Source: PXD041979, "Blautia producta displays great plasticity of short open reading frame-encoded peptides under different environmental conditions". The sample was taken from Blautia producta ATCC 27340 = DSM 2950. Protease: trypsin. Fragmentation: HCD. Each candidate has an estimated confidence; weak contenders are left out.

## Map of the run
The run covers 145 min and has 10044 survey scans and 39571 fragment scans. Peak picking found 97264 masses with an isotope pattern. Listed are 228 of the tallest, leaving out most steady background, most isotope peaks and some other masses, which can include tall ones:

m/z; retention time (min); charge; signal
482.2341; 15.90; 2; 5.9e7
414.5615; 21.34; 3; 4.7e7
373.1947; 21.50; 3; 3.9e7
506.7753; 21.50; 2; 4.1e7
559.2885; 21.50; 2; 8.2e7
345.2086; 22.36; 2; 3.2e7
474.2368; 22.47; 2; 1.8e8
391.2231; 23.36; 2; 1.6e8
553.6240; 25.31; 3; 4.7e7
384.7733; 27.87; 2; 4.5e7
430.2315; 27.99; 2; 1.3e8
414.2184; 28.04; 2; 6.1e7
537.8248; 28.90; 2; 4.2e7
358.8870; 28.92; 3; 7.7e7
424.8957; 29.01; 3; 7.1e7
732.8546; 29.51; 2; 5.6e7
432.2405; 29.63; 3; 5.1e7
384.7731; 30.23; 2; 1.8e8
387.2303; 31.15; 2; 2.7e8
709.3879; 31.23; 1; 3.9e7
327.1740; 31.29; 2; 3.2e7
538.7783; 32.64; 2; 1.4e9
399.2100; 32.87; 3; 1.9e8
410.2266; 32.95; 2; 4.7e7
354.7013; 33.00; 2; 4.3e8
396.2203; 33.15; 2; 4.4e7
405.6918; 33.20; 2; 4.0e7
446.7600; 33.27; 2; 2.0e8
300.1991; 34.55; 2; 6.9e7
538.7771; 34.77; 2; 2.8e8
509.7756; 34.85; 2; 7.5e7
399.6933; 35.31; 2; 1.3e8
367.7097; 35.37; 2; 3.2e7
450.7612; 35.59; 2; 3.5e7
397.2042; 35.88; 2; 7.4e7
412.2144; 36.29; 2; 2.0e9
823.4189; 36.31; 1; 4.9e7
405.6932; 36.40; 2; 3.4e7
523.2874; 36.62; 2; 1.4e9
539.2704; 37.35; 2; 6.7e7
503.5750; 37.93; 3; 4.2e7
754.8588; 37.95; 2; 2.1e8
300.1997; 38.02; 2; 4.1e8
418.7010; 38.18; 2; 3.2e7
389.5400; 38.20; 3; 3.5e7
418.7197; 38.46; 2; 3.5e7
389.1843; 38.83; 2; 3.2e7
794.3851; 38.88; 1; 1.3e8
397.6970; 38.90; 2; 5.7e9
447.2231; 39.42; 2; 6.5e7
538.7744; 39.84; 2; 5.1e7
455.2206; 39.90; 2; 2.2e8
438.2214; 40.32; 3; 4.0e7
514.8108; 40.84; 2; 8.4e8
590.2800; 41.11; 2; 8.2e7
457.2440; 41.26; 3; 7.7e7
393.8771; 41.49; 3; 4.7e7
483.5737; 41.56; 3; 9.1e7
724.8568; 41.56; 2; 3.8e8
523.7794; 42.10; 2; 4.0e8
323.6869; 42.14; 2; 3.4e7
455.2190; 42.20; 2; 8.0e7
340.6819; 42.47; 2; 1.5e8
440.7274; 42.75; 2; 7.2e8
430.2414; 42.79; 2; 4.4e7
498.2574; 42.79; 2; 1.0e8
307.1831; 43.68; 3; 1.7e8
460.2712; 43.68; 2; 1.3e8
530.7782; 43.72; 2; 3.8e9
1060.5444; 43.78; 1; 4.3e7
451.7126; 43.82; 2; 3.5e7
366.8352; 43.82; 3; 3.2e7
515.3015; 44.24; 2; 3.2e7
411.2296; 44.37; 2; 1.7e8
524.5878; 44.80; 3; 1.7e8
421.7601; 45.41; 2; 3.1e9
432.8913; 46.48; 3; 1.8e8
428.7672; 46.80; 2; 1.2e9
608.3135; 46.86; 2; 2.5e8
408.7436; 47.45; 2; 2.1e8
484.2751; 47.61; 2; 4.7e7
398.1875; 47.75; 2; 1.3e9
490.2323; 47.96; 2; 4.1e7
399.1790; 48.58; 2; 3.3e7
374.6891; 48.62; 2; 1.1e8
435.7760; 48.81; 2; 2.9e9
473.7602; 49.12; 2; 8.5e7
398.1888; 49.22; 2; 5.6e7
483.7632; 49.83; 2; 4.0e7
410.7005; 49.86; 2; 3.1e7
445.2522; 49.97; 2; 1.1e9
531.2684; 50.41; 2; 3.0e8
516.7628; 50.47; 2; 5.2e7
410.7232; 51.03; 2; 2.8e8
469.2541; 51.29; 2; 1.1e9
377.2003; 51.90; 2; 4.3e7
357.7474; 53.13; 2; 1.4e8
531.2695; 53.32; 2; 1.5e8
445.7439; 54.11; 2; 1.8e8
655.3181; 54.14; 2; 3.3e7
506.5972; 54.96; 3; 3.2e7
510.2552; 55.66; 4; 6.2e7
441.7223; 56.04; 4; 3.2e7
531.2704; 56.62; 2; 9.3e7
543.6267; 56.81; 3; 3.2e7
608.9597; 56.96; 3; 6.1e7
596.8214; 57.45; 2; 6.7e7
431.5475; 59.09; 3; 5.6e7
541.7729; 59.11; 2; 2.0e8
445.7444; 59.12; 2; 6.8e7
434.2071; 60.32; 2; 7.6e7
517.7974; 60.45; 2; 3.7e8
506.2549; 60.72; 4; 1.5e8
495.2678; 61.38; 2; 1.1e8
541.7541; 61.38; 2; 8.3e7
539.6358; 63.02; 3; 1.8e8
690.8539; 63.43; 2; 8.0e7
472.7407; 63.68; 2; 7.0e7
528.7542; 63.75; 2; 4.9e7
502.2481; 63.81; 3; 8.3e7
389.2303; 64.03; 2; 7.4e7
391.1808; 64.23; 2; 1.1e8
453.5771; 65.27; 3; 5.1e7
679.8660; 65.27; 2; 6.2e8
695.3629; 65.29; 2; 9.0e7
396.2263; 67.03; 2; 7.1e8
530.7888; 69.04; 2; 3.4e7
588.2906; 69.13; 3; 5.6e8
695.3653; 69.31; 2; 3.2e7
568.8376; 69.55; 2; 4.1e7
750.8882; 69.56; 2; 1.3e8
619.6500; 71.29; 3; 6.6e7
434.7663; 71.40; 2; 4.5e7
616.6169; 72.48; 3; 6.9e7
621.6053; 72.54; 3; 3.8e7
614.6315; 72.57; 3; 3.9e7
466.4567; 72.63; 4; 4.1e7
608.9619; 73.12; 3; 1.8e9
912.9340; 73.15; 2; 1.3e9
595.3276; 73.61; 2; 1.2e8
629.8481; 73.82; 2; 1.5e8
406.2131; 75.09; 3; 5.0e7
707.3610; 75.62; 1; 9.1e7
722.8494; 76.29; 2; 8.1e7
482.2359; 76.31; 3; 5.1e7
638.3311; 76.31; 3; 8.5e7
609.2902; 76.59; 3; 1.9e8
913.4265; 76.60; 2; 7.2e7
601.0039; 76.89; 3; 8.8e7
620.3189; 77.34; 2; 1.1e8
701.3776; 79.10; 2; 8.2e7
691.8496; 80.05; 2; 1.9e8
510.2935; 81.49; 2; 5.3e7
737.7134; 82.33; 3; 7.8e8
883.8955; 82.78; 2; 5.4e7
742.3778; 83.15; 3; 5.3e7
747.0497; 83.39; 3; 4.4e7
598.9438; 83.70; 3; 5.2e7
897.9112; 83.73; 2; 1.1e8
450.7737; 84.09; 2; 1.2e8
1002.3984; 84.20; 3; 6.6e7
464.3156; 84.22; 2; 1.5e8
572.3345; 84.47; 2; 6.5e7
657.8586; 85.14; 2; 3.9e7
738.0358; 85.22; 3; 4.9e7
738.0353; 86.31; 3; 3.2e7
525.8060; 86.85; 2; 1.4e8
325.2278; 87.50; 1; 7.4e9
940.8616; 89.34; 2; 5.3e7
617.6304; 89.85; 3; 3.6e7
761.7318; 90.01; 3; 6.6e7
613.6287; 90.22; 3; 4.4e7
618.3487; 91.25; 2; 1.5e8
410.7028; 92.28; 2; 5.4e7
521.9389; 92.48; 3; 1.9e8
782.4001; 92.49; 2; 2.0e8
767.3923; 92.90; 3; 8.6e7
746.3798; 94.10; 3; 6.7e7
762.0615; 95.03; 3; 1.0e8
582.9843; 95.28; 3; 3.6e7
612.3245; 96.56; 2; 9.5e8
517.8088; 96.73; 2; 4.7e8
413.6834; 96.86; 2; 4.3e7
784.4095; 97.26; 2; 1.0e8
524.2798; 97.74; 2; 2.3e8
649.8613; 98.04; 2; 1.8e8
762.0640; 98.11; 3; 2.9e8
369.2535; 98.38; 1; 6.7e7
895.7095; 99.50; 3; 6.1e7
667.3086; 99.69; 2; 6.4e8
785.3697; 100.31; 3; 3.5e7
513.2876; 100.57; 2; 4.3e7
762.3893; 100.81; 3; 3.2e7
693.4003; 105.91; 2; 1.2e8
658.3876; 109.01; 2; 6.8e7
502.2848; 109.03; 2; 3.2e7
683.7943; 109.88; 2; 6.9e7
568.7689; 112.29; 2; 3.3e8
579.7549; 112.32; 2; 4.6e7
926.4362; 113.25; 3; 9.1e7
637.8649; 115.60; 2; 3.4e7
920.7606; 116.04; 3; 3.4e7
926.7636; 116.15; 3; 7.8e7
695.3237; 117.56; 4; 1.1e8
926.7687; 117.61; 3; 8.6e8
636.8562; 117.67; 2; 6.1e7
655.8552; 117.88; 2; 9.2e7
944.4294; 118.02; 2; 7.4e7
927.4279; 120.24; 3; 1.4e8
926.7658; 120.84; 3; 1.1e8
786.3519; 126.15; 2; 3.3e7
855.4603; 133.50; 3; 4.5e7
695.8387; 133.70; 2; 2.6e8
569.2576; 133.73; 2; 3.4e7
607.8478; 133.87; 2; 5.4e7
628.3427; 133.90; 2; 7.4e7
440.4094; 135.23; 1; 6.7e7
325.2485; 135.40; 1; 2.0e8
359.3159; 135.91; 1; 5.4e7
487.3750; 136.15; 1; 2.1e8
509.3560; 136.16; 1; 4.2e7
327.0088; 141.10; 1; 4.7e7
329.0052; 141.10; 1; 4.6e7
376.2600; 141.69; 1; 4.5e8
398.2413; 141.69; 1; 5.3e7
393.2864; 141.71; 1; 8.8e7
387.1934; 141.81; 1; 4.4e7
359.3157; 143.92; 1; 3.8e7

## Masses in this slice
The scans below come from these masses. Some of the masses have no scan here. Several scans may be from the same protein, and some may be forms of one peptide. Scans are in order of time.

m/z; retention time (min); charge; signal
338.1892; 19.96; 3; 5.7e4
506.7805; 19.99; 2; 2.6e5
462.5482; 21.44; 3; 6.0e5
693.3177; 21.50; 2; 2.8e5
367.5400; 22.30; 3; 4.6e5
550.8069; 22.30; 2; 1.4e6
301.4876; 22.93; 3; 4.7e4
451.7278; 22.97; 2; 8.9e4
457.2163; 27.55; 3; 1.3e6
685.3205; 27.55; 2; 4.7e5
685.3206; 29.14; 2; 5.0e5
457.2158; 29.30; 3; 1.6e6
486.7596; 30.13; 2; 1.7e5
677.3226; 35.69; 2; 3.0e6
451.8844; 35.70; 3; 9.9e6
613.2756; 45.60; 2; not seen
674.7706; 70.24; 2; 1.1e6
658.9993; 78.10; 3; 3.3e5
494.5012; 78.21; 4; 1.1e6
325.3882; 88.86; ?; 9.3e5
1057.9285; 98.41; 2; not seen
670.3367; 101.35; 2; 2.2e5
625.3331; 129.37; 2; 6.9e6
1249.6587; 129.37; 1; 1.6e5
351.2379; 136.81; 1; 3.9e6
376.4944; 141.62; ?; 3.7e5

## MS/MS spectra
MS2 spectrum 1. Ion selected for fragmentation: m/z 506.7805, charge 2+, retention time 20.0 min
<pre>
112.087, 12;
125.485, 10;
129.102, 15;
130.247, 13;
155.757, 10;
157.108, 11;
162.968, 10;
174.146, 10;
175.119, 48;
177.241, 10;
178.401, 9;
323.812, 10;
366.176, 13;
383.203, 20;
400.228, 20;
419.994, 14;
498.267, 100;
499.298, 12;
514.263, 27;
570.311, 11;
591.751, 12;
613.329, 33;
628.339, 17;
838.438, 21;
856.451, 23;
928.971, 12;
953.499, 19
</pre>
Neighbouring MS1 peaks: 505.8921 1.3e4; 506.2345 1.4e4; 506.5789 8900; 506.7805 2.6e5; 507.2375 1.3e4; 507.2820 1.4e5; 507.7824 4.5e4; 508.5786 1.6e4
Fragment annotation:
m/z 175.119: y1 +R
m/z 400.228: y3 +PQ
m/z 499.298: y4 +V
m/z 628.339: y5 +E
m/z 856.451: y7 +VE
m/z 514.263: b4
m/z 613.329: b5 +V
m/z 838.438: b7 +PQ
m/z 157.108: y1-H2O
m/z 383.203: y3-NH3
m/z 498.267: p-NH3++
m/z 112.087: Imm-R-NH3
Interpretation: RVEEVPQR (99%)
Protein: Cell division protein FtsL (GXM18_26550, A0ABX6JFC6)

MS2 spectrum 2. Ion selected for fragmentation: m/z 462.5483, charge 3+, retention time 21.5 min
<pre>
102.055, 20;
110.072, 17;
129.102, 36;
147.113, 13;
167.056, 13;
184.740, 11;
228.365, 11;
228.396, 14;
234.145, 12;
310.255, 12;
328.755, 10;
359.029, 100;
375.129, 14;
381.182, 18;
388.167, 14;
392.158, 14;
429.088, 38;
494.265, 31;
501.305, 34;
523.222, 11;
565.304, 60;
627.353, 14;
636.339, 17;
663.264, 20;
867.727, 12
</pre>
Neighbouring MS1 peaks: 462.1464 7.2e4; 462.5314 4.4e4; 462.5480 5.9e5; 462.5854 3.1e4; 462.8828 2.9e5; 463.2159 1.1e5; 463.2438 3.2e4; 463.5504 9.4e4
Fragment annotation:
m/z 147.113: y1 +K
m/z 234.145: y2 +S
m/z 381.182: y3 +M[Oxidation]
m/z 494.265: y4 +L
m/z 565.304: y5 +A
m/z 636.339: y6 +A
m/z 663.264: b5
m/z 129.102: y1-H2O
m/z 501.305: y5-CH4SO
m/z 102.055: Imm-E
Interpretation: KM[Oxidation]EEESAALM[Oxidation]SK (99%)
Protein: Nucleoid-associated protein GXM18_18080 (GXM18_18080, A0ABX6JAV8)

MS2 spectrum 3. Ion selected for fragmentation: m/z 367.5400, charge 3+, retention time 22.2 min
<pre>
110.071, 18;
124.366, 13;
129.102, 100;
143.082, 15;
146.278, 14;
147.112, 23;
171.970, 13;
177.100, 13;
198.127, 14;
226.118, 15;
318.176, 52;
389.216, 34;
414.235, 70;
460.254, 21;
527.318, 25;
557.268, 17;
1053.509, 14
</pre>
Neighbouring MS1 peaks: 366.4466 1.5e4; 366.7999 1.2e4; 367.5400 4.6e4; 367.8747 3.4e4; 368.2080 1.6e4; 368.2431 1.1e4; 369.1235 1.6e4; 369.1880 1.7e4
Fragment annotation:
m/z 147.112: y1 +K
m/z 318.176: y3 +GN
m/z 389.216: y4 +A
m/z 460.254: y5 +A
m/z 414.235: b4
m/z 527.318: b5 +L
m/z 129.102: y1-H2O
m/z 557.268: y6-NH3
m/z 143.082: internal AA
Interpretation: KVDALNAAGNK (99%)
Protein: Small ribosomal subunit protein uS19 (rpsS, A0ABX6JFL6)

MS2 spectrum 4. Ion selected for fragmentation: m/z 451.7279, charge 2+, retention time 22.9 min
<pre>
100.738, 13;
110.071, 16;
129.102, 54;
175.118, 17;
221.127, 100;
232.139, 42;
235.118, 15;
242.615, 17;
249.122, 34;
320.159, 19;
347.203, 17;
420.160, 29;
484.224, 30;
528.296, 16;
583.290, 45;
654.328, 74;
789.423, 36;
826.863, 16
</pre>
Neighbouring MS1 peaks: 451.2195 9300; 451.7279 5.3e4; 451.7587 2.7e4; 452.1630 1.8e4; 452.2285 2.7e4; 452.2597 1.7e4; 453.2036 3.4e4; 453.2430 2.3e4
Fragment annotation:
m/z 175.118: y1 +R
m/z 232.139: y2 +G
m/z 484.224: y4 +HD
m/z 242.615: y4++
m/z 583.290: y5 +V
m/z 654.328: y6 +A
m/z 249.122: b2 +TF
m/z 320.159: b3 +A
m/z 221.127: a2
m/z 110.071: Imm-H
Interpretation: TFAVHDGR (99%)
Protein: Small ribosomal subunit protein uS19 (rpsS, A0ABX6JFL6)

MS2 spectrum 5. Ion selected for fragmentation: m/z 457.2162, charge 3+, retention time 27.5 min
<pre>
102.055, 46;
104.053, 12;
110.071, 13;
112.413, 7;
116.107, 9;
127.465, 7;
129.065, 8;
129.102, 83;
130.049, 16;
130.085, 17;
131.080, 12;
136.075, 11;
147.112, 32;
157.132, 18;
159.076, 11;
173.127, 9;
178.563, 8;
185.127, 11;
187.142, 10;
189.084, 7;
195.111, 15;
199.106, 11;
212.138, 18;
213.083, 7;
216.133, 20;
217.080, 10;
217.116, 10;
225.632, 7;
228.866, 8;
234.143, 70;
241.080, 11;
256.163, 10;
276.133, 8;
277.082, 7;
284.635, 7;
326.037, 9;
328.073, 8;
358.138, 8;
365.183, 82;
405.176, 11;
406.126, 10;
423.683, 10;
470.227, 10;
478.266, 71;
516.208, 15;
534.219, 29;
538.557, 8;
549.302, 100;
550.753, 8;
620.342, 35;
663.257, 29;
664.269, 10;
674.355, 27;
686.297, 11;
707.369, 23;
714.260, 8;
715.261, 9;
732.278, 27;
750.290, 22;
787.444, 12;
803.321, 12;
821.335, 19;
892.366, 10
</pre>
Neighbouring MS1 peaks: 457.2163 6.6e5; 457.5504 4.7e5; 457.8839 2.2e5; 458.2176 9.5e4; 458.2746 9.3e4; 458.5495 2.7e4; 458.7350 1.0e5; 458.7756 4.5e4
Relative to scan 2, this peptide measures about 16.00 Da lighter. The peaks in common include scan 2's b5, y1 and y2. Shifted by that mass: that scan's y3 to 365.183, y4 to 478.266, y5 to 549.302, y6 to 620.342.
Fragment annotation:
m/z 147.112: y1 +K
m/z 234.143: y2 +S
m/z 365.183: y3 +M
m/z 478.266: y4 +L
m/z 549.302: y5 +A
m/z 620.342: y6 +A
m/z 707.369: y7 +S
m/z 276.133: b2 +KM[Oxidation]
m/z 405.176: b3 +E
m/z 534.219: b4 +E
m/z 663.257: b5 +E
m/z 750.290: b6 +S
m/z 821.335: b7 +A
m/z 892.366: b8 +A
m/z 129.102: y1-H2O
m/z 130.085: y1-NH3
m/z 216.133: y2-H2O
m/z 217.116: y2-NH3
m/z 212.138: b2-CH4SO
m/z 516.208: b4-H2O
m/z 686.297: b6-CH4SO
m/z 732.278: b6-H2O
m/z 803.321: b7-H2O
m/z 131.080: internal SA-CO
m/z 157.132: internal AL-CO
m/z 159.076: internal SA
m/z 185.127: internal AL
m/z 189.084: internal ES-CO
m/z 217.080: internal ES
m/z 256.163: internal AAL
m/z 277.082: internal M[Oxidation]E
m/z 406.126: internal M[Oxidation]EE
m/z 102.055: Imm-E
m/z 104.053: Imm-M
Interpretation: KM[Oxidation]EEESAALMSK (99%)
Protein: Nucleoid-associated protein GXM18_18080 (GXM18_18080, A0ABX6JAV8)

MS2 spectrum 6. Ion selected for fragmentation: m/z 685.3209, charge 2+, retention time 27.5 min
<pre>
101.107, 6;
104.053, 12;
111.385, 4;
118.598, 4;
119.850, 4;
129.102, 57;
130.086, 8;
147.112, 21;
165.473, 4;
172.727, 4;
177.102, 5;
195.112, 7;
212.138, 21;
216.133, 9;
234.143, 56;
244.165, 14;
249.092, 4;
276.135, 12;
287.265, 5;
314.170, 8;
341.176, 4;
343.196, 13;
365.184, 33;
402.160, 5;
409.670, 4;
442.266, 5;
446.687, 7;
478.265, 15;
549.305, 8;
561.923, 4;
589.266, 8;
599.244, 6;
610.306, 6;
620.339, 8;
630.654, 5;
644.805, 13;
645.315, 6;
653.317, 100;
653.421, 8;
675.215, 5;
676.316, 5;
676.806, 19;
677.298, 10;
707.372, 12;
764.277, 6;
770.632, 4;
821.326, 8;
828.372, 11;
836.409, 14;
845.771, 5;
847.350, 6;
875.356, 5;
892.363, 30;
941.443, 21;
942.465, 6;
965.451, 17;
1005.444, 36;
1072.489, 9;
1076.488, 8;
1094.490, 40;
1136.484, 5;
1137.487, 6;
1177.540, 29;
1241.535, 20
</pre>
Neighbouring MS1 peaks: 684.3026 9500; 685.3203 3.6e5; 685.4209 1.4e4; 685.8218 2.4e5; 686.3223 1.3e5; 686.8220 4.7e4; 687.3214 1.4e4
The same neutral mass as scan 5, at another charge and at about the same time. Shared peaks include scan 5's b8, y1, y2, y3, y4, y5, y6 and y7.
Fragment annotation:
m/z 147.112: y1 +K
m/z 234.143: y2 +S
m/z 365.184: y3 +M
m/z 478.265: y4 +L
m/z 549.305: y5 +A
m/z 620.339: y6 +A
m/z 707.372: y7 +S
m/z 836.409: y8 +E
m/z 965.451: y9 +E
m/z 1094.490: y10 +E
m/z 1241.535: y11 +M[Oxidation]
m/z 276.135: b2 +KM[Oxidation]
m/z 821.326: b7
m/z 892.363: b8 +A
m/z 446.687: b8++
m/z 1005.444: b9 +L
m/z 1136.484: b10 +M
m/z 129.102: y1-H2O
m/z 130.086: y1-NH3
m/z 216.133: y2-H2O
m/z 1076.488: y10-H2O
m/z 212.138: b2-CH4SO
m/z 341.176: b3-CH4SO
m/z 402.160: b7-H2O++
m/z 828.372: b8-CH4SO
m/z 1072.489: b10-CH4SO
m/z 101.107: a1
m/z 653.317: p-CH4SO++
m/z 676.316: p-H2O++
m/z 676.806: p-NH3++
m/z 343.196: internal SAAL
m/z 104.053: Imm-M
m/z 1137.487: b10 iso1
Interpretation: KM[Oxidation]EEESAALMSK (99%)
Protein: Nucleoid-associated protein GXM18_18080 (GXM18_18080, A0ABX6JAV8)

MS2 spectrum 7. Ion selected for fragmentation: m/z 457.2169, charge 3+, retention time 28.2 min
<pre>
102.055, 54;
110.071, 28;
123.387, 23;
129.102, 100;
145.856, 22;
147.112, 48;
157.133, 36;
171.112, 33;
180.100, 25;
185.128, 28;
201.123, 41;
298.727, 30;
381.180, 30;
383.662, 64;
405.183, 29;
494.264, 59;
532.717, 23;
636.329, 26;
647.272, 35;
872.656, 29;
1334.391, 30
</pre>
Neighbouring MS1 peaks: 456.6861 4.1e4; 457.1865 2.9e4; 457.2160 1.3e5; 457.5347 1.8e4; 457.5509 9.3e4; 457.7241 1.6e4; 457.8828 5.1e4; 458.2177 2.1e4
Compared with scan 2, the neutral mass is about 15.99 Da lighter. Recurring here: scan 2's y1, y3, y4 and y6. Moved by the same mass: that scan's b5 to 647.272.
Fragment annotation:
m/z 147.112: y1 +K
m/z 381.180: y3 +M[Oxidation]S
m/z 494.264: y4 +L
m/z 636.329: y6 +AA
m/z 647.272: b5
m/z 129.102: y1-H2O
m/z 102.055: Imm-E
Interpretation: KMEEESAALM[Oxidation]SK (90%)
Protein: Nucleoid-associated protein GXM18_18080 (GXM18_18080, A0ABX6JAV8)

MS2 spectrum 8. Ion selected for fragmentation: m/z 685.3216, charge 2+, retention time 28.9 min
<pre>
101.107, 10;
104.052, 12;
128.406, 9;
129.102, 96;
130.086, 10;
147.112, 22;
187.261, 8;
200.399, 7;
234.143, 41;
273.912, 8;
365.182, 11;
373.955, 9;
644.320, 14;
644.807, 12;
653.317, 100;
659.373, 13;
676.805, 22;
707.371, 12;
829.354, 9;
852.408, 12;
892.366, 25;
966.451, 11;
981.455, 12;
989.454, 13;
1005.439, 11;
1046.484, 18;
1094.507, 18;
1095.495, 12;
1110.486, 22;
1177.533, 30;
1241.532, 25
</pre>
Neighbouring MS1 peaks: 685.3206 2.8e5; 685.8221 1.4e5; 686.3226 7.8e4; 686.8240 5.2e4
Same precursor as scan 6. The peaks in common include scan 6's b8, y1, y2, y3, y7, y10 and y11.
Fragment annotation:
m/z 147.112: y1 +K
m/z 234.143: y2 +S
m/z 365.182: y3 +M
m/z 707.371: y7
m/z 1094.507: y10 +EEE
m/z 1241.532: y11 +M[Oxidation]
m/z 892.366: b8
m/z 129.102: y1-H2O
m/z 130.086: y1-NH3
m/z 1177.533: y11-CH4SO
m/z 101.107: a1
m/z 653.317: p-CH4SO++
m/z 676.805: p-NH3++
m/z 104.052: Imm-M
Interpretation: KM[Oxidation]EEESAALMSK (85%); or KMEEESAALM[Oxidation]SK (10%)
The site of the modification is ambiguous.
Protein: Nucleoid-associated protein GXM18_18080 (GXM18_18080, A0ABX6JAV8)

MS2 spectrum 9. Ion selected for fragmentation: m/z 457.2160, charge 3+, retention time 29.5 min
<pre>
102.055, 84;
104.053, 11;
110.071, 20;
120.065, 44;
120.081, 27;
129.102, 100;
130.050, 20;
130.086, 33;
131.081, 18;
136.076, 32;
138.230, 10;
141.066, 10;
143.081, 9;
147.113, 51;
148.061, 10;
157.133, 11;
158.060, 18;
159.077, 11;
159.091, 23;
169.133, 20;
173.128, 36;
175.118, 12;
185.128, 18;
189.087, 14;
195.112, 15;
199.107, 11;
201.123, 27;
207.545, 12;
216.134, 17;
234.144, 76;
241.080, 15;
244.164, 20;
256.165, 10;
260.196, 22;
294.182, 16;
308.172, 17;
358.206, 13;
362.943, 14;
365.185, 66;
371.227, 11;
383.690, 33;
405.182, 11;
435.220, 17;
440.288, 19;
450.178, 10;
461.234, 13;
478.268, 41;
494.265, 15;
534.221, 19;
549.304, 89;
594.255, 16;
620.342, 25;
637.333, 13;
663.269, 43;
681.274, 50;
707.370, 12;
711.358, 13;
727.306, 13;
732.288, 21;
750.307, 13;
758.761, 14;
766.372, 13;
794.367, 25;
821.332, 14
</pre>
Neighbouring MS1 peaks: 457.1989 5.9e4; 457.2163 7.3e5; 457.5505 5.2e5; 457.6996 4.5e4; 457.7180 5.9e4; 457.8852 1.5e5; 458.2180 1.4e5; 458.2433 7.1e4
The same precursor as scan 5, but 2 min later. Recurring here: that scan's b7, y1, y2, y3, y4, y5, y6 and y7.
Fragment annotation:
m/z 147.113: y1 +K
m/z 234.144: y2 +S
m/z 365.185: y3 +M
m/z 478.268: y4 +L
m/z 549.304: y5 +A
m/z 620.342: y6 +A
m/z 707.370: y7 +S
m/z 405.182: b3 +KM[Oxidation]E
m/z 534.221: b4 +E
m/z 663.269: b5 +E
m/z 821.332: b7 +SA
m/z 129.102: y1-H2O
m/z 130.086: y1-NH3
m/z 216.134: y2-H2O
m/z 732.288: b6-H2O
m/z 256.165: internal AAL
m/z 102.055: Imm-E
m/z 104.053: Imm-M
Interpretation: KM[Oxidation]EEESAALMSK (99%)
Protein: Nucleoid-associated protein GXM18_18080 (GXM18_18080, A0ABX6JAV8)

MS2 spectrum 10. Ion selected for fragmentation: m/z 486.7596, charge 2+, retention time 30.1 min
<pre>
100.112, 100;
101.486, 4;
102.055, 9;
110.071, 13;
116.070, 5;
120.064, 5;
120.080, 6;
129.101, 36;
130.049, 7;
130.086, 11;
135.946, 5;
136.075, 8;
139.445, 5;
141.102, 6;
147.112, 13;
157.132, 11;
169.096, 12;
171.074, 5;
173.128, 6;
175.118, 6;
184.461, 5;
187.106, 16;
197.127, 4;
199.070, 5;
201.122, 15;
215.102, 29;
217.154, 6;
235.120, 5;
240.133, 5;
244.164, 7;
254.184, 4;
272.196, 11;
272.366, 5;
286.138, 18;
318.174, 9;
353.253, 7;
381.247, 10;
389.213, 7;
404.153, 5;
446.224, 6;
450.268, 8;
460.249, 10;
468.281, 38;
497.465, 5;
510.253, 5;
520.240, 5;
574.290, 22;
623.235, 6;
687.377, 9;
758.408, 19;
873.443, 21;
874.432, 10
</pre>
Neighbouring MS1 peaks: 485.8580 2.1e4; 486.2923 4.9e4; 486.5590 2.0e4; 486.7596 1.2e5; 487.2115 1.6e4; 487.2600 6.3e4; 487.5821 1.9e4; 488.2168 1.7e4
Relative to scan 3, the neutral mass is about 128.09 Da lighter. Recurring here: that scan's y1, y3, y4 and y5. Shifted by that mass: that scan's b4 to 286.138 (b3 here).
Fragment annotation:
m/z 147.112: y1 +K
m/z 318.174: y3 +GN
m/z 389.213: y4 +A
m/z 460.249: y5 +A
m/z 574.290: y6 +N
m/z 687.377: y7 +L
m/z 758.408: y8 +A
m/z 873.443: y9 +D
m/z 215.102: b2 +VD
m/z 286.138: b3 +A
m/z 129.101: y1-H2O
m/z 130.086: y1-NH3
m/z 187.106: a2
Interpretation: VDALNAAGNK (99%)
Protein: Small ribosomal subunit protein uS19 (rpsS, A0ABX6JFL6)

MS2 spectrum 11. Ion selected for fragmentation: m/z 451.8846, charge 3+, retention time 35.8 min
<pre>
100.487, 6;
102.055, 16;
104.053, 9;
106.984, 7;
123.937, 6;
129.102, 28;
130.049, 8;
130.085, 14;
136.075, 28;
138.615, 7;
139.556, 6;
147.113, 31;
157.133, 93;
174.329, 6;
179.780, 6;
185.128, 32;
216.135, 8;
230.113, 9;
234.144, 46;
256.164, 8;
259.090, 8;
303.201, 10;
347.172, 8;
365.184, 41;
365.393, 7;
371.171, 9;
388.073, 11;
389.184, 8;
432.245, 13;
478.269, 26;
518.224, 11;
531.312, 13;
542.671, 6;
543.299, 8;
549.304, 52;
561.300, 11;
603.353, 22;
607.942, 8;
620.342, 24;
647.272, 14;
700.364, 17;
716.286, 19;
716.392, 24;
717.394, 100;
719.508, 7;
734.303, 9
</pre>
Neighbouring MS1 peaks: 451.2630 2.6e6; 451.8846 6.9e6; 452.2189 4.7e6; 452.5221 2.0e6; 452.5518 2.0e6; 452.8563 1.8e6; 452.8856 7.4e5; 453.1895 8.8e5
Against scan 9, this peptide measures about 15.99 Da lighter. Recurring here: that scan's y1, y2, y3, y4, y5 and y6. Moved by the same mass: that scan's b3 to 389.184, b4 to 518.224, b5 to 647.272.
Fragment annotation:
m/z 147.113: y1 +K
m/z 234.144: y2 +S
m/z 365.184: y3 +M
m/z 478.269: y4 +L
m/z 549.304: y5 +A
m/z 620.342: y6 +A
m/z 389.184: b3 +KME
m/z 518.224: b4 +E
m/z 647.272: b5 +E
m/z 734.303: b6 +S
m/z 129.102: y1-H2O
m/z 130.085: y1-NH3
m/z 216.135: y2-H2O
m/z 347.172: y3-H2O
m/z 371.171: b3-H2O
m/z 716.286: b6-H2O
m/z 230.113: internal SAA
m/z 256.164: internal AAL
m/z 102.055: Imm-E
m/z 104.053: Imm-M
Interpretation: KMEEESAALMSK (99%)
Protein: Nucleoid-associated protein GXM18_18080 (GXM18_18080, A0ABX6JAV8)
Further peaks fit a co-eluting peptide: ALNAVEGVK, charge 2, m/z 450.76; its peaks: b2 185.128, y3 303.201, y4 432.245, y5 531.312, y7 716.392

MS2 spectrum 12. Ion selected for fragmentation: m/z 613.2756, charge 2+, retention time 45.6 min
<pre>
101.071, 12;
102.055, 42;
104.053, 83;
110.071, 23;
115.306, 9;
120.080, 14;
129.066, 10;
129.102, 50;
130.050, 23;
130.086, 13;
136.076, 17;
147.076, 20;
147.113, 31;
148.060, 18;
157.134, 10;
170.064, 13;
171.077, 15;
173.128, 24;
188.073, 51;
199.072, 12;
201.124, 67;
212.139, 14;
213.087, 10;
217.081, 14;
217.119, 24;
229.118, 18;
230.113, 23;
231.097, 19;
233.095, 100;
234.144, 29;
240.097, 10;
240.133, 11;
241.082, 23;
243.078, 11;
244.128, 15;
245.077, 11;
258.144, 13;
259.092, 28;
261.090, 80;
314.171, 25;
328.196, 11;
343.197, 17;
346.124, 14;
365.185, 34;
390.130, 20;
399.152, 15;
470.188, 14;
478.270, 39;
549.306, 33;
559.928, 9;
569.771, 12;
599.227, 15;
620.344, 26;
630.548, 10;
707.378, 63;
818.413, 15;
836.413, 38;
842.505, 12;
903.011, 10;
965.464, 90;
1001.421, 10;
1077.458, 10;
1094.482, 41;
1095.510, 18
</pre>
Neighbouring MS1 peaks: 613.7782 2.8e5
Against scan 11, the neutral mass is about 128.10 Da lighter. Shared peaks include scan 11's y1, y2, y3, y4, y5 and y6. Moved by the same mass: scan 11's b3 to 261.090 (b2 here), b4 to 390.130 (b3 here).
Fragment annotation:
m/z 147.113: y1 +K
m/z 234.144: y2 +S
m/z 365.185: y3 +M
m/z 478.270: y4 +L
m/z 549.306: y5 +A
m/z 620.344: y6 +A
m/z 707.378: y7 +S
m/z 836.413: y8 +E
m/z 965.464: y9 +E
m/z 261.090: b2 +ME
m/z 390.130: b3 +E
m/z 129.102: y1-H2O
m/z 130.086: y1-NH3
m/z 217.119: y2-NH3
m/z 818.413: y8-H2O
m/z 243.078: b2-H2O
m/z 233.095: a2
m/z 199.072: internal ES-H2O
m/z 217.081: internal ES
m/z 230.113: internal SAA
m/z 231.097: internal EE-CO
m/z 241.082: internal EE-H2O
m/z 259.092: internal EE
m/z 343.197: internal SAAL
m/z 346.124: internal EES
m/z 102.055: Imm-E
m/z 104.053: Imm-M
Interpretation: MEEESAALMSK (99%)
Protein: Nucleoid-associated protein GXM18_18080 (GXM18_18080, A0ABX6JAV8)

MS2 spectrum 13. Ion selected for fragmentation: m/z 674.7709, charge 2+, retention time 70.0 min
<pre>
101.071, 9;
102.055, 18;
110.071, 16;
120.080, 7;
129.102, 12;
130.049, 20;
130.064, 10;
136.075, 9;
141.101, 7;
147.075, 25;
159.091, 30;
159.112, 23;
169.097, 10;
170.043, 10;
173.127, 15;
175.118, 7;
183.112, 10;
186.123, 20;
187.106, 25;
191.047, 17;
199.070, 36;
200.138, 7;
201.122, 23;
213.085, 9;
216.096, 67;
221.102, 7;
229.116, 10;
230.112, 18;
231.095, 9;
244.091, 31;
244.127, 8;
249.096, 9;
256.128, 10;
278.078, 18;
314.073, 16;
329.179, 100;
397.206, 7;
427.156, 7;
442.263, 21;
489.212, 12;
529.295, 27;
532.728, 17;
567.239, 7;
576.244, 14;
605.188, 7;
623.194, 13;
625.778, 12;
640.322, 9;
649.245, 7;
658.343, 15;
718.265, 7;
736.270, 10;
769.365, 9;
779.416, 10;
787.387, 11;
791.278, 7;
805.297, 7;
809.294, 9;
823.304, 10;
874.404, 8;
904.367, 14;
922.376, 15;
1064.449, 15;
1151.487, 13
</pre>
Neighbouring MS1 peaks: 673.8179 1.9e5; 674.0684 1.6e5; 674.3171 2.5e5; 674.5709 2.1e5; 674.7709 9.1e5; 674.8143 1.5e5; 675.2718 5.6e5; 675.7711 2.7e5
Fragment annotation: nothing assigned
Interpretation: no reliable match

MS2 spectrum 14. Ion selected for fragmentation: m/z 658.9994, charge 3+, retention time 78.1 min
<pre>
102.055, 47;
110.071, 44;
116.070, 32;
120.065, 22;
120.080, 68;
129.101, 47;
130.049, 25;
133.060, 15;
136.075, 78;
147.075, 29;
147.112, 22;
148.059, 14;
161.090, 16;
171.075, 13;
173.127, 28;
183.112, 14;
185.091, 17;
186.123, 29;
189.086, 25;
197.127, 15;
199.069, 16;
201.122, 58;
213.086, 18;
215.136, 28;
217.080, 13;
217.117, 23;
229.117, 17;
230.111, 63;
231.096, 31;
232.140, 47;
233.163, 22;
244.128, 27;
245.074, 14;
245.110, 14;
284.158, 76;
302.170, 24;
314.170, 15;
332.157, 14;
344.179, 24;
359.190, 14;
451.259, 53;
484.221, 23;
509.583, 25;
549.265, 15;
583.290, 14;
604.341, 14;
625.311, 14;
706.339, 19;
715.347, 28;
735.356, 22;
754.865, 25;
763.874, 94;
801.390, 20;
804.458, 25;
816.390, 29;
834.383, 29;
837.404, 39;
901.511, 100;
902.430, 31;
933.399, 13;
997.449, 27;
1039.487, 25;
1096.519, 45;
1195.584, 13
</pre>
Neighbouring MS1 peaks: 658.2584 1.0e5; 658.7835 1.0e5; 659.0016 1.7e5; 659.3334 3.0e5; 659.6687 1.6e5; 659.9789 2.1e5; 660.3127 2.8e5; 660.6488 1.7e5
Relative to scan 4, the neutral mass is about 1072.54 Da heavier. The peaks in common include scan 4's y2, y4 and y5.
Fragment annotation:
m/z 232.140: y2 +GR
m/z 484.221: y4 +HD
m/z 583.290: y5 +V
m/z 801.390: y7 +FA
m/z 902.430: y8 +T
m/z 1039.487: y9 +H
m/z 1096.519: y10 +G
m/z 1195.584: y11 +V
m/z 715.347: y13++ +SF
m/z 763.874: y14++ +P
m/z 837.404: y15++ +F
m/z 189.086: b2 +ST
m/z 302.170: b3 +I
m/z 706.339: y13-H2O++
m/z 754.865: y14-H2O++
m/z 171.075: b2-H2O
m/z 284.158: b3-H2O
m/z 161.090: a2
m/z 332.157: internal FPS
m/z 110.071: Imm-H
m/z 120.080: Imm-F
Interpretation: STIFPSFVGHTFAVHDGR (99%)
Protein: Small ribosomal subunit protein uS19 (rpsS, A0ABX6JFL6)

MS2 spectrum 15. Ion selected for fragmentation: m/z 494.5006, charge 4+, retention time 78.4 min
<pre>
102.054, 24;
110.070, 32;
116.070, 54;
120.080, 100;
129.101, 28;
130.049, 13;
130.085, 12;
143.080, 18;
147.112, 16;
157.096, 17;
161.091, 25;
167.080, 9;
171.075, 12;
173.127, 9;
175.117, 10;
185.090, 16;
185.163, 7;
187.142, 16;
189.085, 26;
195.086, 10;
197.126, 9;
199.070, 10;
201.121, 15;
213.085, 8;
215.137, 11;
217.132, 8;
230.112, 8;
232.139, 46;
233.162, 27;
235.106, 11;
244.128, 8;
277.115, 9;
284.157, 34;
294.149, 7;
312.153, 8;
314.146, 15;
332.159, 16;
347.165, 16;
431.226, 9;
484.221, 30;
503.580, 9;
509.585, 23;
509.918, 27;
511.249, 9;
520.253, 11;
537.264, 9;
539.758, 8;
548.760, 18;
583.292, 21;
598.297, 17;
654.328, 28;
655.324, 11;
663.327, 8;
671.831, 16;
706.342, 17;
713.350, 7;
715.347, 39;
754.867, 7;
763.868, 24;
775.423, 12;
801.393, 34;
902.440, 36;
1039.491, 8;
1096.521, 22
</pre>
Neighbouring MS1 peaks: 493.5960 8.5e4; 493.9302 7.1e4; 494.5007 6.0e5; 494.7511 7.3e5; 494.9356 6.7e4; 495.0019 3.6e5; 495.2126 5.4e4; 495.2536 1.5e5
Same neutral mass as scan 14, in a different charge state and at about the same time. The peaks in common include scan 14's y4, y5, y7, y8, y9, y10, y13++ and y14++.
Fragment annotation:
m/z 175.117: y1 +R
m/z 232.139: y2 +G
m/z 347.165: y3 +D
m/z 484.221: y4 +H
m/z 583.292: y5 +V
m/z 654.328: y6 +A
m/z 801.393: y7 +F
m/z 902.440: y8 +T
m/z 1039.491: y9 +H
m/z 520.253: y9++
m/z 1096.521: y10 +G
m/z 548.760: y10++
m/z 598.297: y11++ +V
m/z 671.831: y12++ +F
m/z 715.347: y13++ +S
m/z 763.868: y14++ +P
m/z 509.585: y14+++
m/z 189.085: b2 +ST
m/z 537.264: b10++
m/z 511.249: y9-H2O++
m/z 539.758: y10-H2O++
m/z 706.342: y13-H2O++
m/z 754.867: y14-H2O++
m/z 171.075: b2-H2O
m/z 284.157: b3-H2O
m/z 431.226: b4-H2O
m/z 161.091: a2
m/z 129.101: internal VG-CO
m/z 157.096: internal VG
m/z 167.080: internal PS-H2O
m/z 185.090: internal PS
m/z 187.142: internal TI-CO
m/z 195.086: internal GH
m/z 197.126: internal TI-H2O
m/z 215.137: internal TI
m/z 235.106: internal SF
m/z 314.146: internal FPS-H2O
m/z 332.159: internal FPS
m/z 110.070: Imm-H
m/z 120.080: Imm-F
m/z 509.918: y14+++ iso1
Interpretation: STIFPSFVGHTFAVHDGR (99%)
Protein: Small ribosomal subunit protein uS19 (rpsS, A0ABX6JFL6)

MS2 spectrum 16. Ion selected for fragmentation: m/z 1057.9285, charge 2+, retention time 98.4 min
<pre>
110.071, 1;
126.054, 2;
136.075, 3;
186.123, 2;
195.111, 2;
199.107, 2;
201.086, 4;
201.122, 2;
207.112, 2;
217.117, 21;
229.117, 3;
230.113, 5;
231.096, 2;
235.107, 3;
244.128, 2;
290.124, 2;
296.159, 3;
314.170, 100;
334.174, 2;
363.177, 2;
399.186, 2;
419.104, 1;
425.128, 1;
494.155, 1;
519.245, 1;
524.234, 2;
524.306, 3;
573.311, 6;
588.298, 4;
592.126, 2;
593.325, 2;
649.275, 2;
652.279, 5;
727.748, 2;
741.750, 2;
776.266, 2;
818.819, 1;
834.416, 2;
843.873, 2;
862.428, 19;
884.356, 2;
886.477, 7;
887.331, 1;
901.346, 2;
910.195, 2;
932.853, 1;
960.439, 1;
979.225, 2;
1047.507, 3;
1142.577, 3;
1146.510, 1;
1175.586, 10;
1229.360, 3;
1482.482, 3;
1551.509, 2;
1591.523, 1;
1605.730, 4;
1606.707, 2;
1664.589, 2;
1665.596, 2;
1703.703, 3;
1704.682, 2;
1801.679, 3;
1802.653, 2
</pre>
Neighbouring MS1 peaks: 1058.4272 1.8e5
Fragment annotation: nothing assigned
Interpretation: no peptide assigned

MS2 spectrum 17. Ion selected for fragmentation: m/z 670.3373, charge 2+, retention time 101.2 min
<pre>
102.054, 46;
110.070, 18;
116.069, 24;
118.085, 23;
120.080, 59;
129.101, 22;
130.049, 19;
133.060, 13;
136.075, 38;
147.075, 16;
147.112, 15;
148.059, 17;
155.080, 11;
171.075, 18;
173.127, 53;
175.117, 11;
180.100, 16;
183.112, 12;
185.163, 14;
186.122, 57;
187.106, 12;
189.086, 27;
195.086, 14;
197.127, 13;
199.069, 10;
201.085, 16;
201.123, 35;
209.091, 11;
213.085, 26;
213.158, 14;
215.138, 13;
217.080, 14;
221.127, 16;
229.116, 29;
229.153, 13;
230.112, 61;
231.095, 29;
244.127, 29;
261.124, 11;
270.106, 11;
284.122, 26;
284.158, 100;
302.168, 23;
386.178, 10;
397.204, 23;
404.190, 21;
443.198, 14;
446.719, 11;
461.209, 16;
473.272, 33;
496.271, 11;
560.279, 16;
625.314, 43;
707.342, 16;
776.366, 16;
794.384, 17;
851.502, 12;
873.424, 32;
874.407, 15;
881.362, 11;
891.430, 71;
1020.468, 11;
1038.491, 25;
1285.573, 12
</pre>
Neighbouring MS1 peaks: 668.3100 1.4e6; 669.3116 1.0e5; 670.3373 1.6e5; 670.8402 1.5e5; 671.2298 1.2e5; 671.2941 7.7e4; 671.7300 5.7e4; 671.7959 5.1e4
Against scan 14, the neutral mass is about 635.32 Da lighter. Recurring here: scan 14's b2 and b3. Shifted by that mass: scan 14's y10 to 461.209 (y4 here), y11 to 560.279 (y5 here).
Fragment annotation:
m/z 404.190: y3 +HTF
m/z 461.209: y4 +G
m/z 560.279: y5 +V
m/z 707.342: y6 +F
m/z 794.384: y7 +S
m/z 891.430: y8 +P
m/z 1038.491: y9 +F
m/z 189.086: b2 +ST
m/z 302.168: b3 +I
m/z 386.178: y3-H2O
m/z 443.198: y4-H2O
m/z 776.366: y7-H2O
m/z 873.424: y8-H2O
m/z 171.075: b2-H2O
m/z 284.158: b3-H2O
m/z 110.070: Imm-H
m/z 120.080: Imm-F
Interpretation: STIFPSFVGHTF (99%)
Protein: Small ribosomal subunit protein uS19 (rpsS, A0ABX6JFL6)

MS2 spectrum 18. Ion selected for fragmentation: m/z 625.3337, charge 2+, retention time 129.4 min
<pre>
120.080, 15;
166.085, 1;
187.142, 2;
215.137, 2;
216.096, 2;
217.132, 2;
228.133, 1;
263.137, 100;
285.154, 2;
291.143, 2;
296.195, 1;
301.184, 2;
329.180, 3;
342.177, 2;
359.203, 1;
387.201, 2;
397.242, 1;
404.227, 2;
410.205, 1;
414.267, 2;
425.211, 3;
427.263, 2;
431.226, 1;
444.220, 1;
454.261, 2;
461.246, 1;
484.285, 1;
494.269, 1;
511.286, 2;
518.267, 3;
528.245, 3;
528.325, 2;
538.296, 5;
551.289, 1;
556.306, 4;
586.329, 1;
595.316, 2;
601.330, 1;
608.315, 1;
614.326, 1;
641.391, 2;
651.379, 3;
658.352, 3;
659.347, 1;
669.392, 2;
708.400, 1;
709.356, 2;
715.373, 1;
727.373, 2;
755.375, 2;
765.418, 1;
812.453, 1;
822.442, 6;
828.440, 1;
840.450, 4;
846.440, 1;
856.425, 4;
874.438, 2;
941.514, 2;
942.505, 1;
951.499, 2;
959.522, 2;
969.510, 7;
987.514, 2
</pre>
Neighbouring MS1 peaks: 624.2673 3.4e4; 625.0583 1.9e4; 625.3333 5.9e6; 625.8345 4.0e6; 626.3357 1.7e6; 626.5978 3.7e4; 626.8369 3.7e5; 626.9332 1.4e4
Fragment annotation:
m/z 166.085: y1 +F
m/z 263.137: y2 +P
m/z 410.205: y3 +F
m/z 215.137: b2 +LT
m/z 329.180: b4 +GG
m/z 556.306: b7 +LGG
m/z 669.392: b8 +L
m/z 840.450: b11 +GGG
m/z 987.514: b12 +F
m/z 538.296: b7-H2O
m/z 651.379: b8-H2O
m/z 708.400: b9-H2O
m/z 765.418: b10-H2O
m/z 822.442: b11-H2O
m/z 969.510: b12-H2O
m/z 187.142: a2
m/z 301.184: a4
m/z 641.391: a8
m/z 812.453: a11
m/z 959.522: a12
m/z 216.096: internal TGG
m/z 228.133: internal GGL
m/z 285.154: internal GGLG
m/z 120.080: Imm-F
Interpretation: LTGGLGGLGGGFPF (99%)
Protein: Nucleoid-associated protein GXM18_18080 (GXM18_18080, A0ABX6JAV8)

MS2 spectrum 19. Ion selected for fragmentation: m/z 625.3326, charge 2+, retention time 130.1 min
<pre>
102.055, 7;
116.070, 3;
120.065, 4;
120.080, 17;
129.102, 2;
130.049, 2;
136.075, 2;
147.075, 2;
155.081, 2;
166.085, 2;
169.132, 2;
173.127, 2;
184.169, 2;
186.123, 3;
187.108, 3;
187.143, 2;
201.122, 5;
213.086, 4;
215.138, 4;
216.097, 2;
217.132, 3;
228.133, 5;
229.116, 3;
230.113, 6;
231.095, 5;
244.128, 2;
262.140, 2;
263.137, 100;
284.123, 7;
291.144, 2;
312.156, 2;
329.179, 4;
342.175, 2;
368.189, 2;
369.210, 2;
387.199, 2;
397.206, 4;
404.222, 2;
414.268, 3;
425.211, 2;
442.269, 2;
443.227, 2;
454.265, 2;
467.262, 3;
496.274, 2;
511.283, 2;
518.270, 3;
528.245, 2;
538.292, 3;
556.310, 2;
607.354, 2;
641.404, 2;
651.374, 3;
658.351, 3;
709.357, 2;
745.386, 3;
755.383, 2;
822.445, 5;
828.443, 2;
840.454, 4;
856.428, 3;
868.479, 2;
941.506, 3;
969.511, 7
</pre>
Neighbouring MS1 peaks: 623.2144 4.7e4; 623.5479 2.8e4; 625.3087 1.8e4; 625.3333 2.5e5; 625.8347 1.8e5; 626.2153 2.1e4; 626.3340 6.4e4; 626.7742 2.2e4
Same precursor as scan 18. Shared peaks include scan 18's b2, b4, b7, b11, y1 and y2.
Fragment annotation:
m/z 166.085: y1 +F
m/z 263.137: y2 +P
m/z 215.138: b2 +LT
m/z 329.179: b4 +GG
m/z 442.269: b5 +L
m/z 556.310: b7 +GG
m/z 840.454: b11
m/z 538.292: b7-H2O
m/z 651.374: b8-H2O
m/z 822.445: b11-H2O
m/z 969.511: b12-H2O
m/z 187.143: a2
m/z 414.268: a5
m/z 216.097: internal TGG
m/z 228.133: internal GGL
m/z 120.080: Imm-F
Interpretation: LTGGLGGLGGGFPF (99%)
Protein: Nucleoid-associated protein GXM18_18080 (GXM18_18080, A0ABX6JAV8)

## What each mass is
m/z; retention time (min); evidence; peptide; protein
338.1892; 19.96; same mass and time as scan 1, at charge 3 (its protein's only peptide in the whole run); RVEEVPQR; Cell division protein FtsL (A0ABX6JFC6) (rests on one peptide)
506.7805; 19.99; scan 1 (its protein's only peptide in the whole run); RVEEVPQR; Cell division protein FtsL (A0ABX6JFC6) (rests on one peptide)
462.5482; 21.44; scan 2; KM[Oxidation]EEESAALM[Oxidation]SK; Nucleoid-associated protein GXM18_18080 (A0ABX6JAV8)
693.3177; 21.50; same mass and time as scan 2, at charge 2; KM[Oxidation]EEESAALM[Oxidation]SK; Nucleoid-associated protein GXM18_18080 (A0ABX6JAV8)
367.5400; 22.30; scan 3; KVDALNAAGNK; rpsS
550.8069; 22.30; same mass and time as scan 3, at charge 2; KVDALNAAGNK; rpsS
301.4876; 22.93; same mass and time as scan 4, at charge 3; TFAVHDGR; rpsS
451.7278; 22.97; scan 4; TFAVHDGR; rpsS
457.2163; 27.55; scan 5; KM[Oxidation]EEESAALMSK; Nucleoid-associated protein GXM18_18080 (A0ABX6JAV8)
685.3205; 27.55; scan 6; KM[Oxidation]EEESAALMSK; Nucleoid-associated protein GXM18_18080 (A0ABX6JAV8)
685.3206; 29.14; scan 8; KM[Oxidation]EEESAALMSK (site uncertain); Nucleoid-associated protein GXM18_18080 (A0ABX6JAV8)
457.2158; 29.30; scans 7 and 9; KM[Oxidation]EEESAALMSK; Nucleoid-associated protein GXM18_18080 (A0ABX6JAV8)
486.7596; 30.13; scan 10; VDALNAAGNK; rpsS
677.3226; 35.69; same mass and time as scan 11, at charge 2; KMEEESAALMSK; Nucleoid-associated protein GXM18_18080 (A0ABX6JAV8)
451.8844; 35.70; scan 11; KMEEESAALMSK; Nucleoid-associated protein GXM18_18080 (A0ABX6JAV8)
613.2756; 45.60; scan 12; MEEESAALMSK; Nucleoid-associated protein GXM18_18080 (A0ABX6JAV8)
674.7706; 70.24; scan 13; no label; -
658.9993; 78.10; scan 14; STIFPSFVGHTFAVHDGR; rpsS
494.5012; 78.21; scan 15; STIFPSFVGHTFAVHDGR; rpsS
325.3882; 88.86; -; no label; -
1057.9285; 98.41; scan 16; no label; -
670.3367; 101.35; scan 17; STIFPSFVGHTF; rpsS
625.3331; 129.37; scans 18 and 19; LTGGLGGLGGGFPF; Nucleoid-associated protein GXM18_18080 (A0ABX6JAV8)
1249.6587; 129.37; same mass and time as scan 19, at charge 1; LTGGLGGLGGGFPF; Nucleoid-associated protein GXM18_18080 (A0ABX6JAV8)
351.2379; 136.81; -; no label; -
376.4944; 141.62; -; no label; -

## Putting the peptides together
- Scans 2, 5, 6, 7, 8, 9, 11, 12, 18 and 19: 3 peptides of Nucleoid-associated protein GXM18_18080 (GXM18_18080, A0ABX6JAV8). These scans cover residues 93-118 of its 118 residues.
- Scans 3, 4, 10, 14, 15 and 17: 5 peptides of Small ribosomal subunit protein uS19 (rpsS, A0ABX6JFL6). These scans cover residues 18-28 and 38-55 of its 93 residues.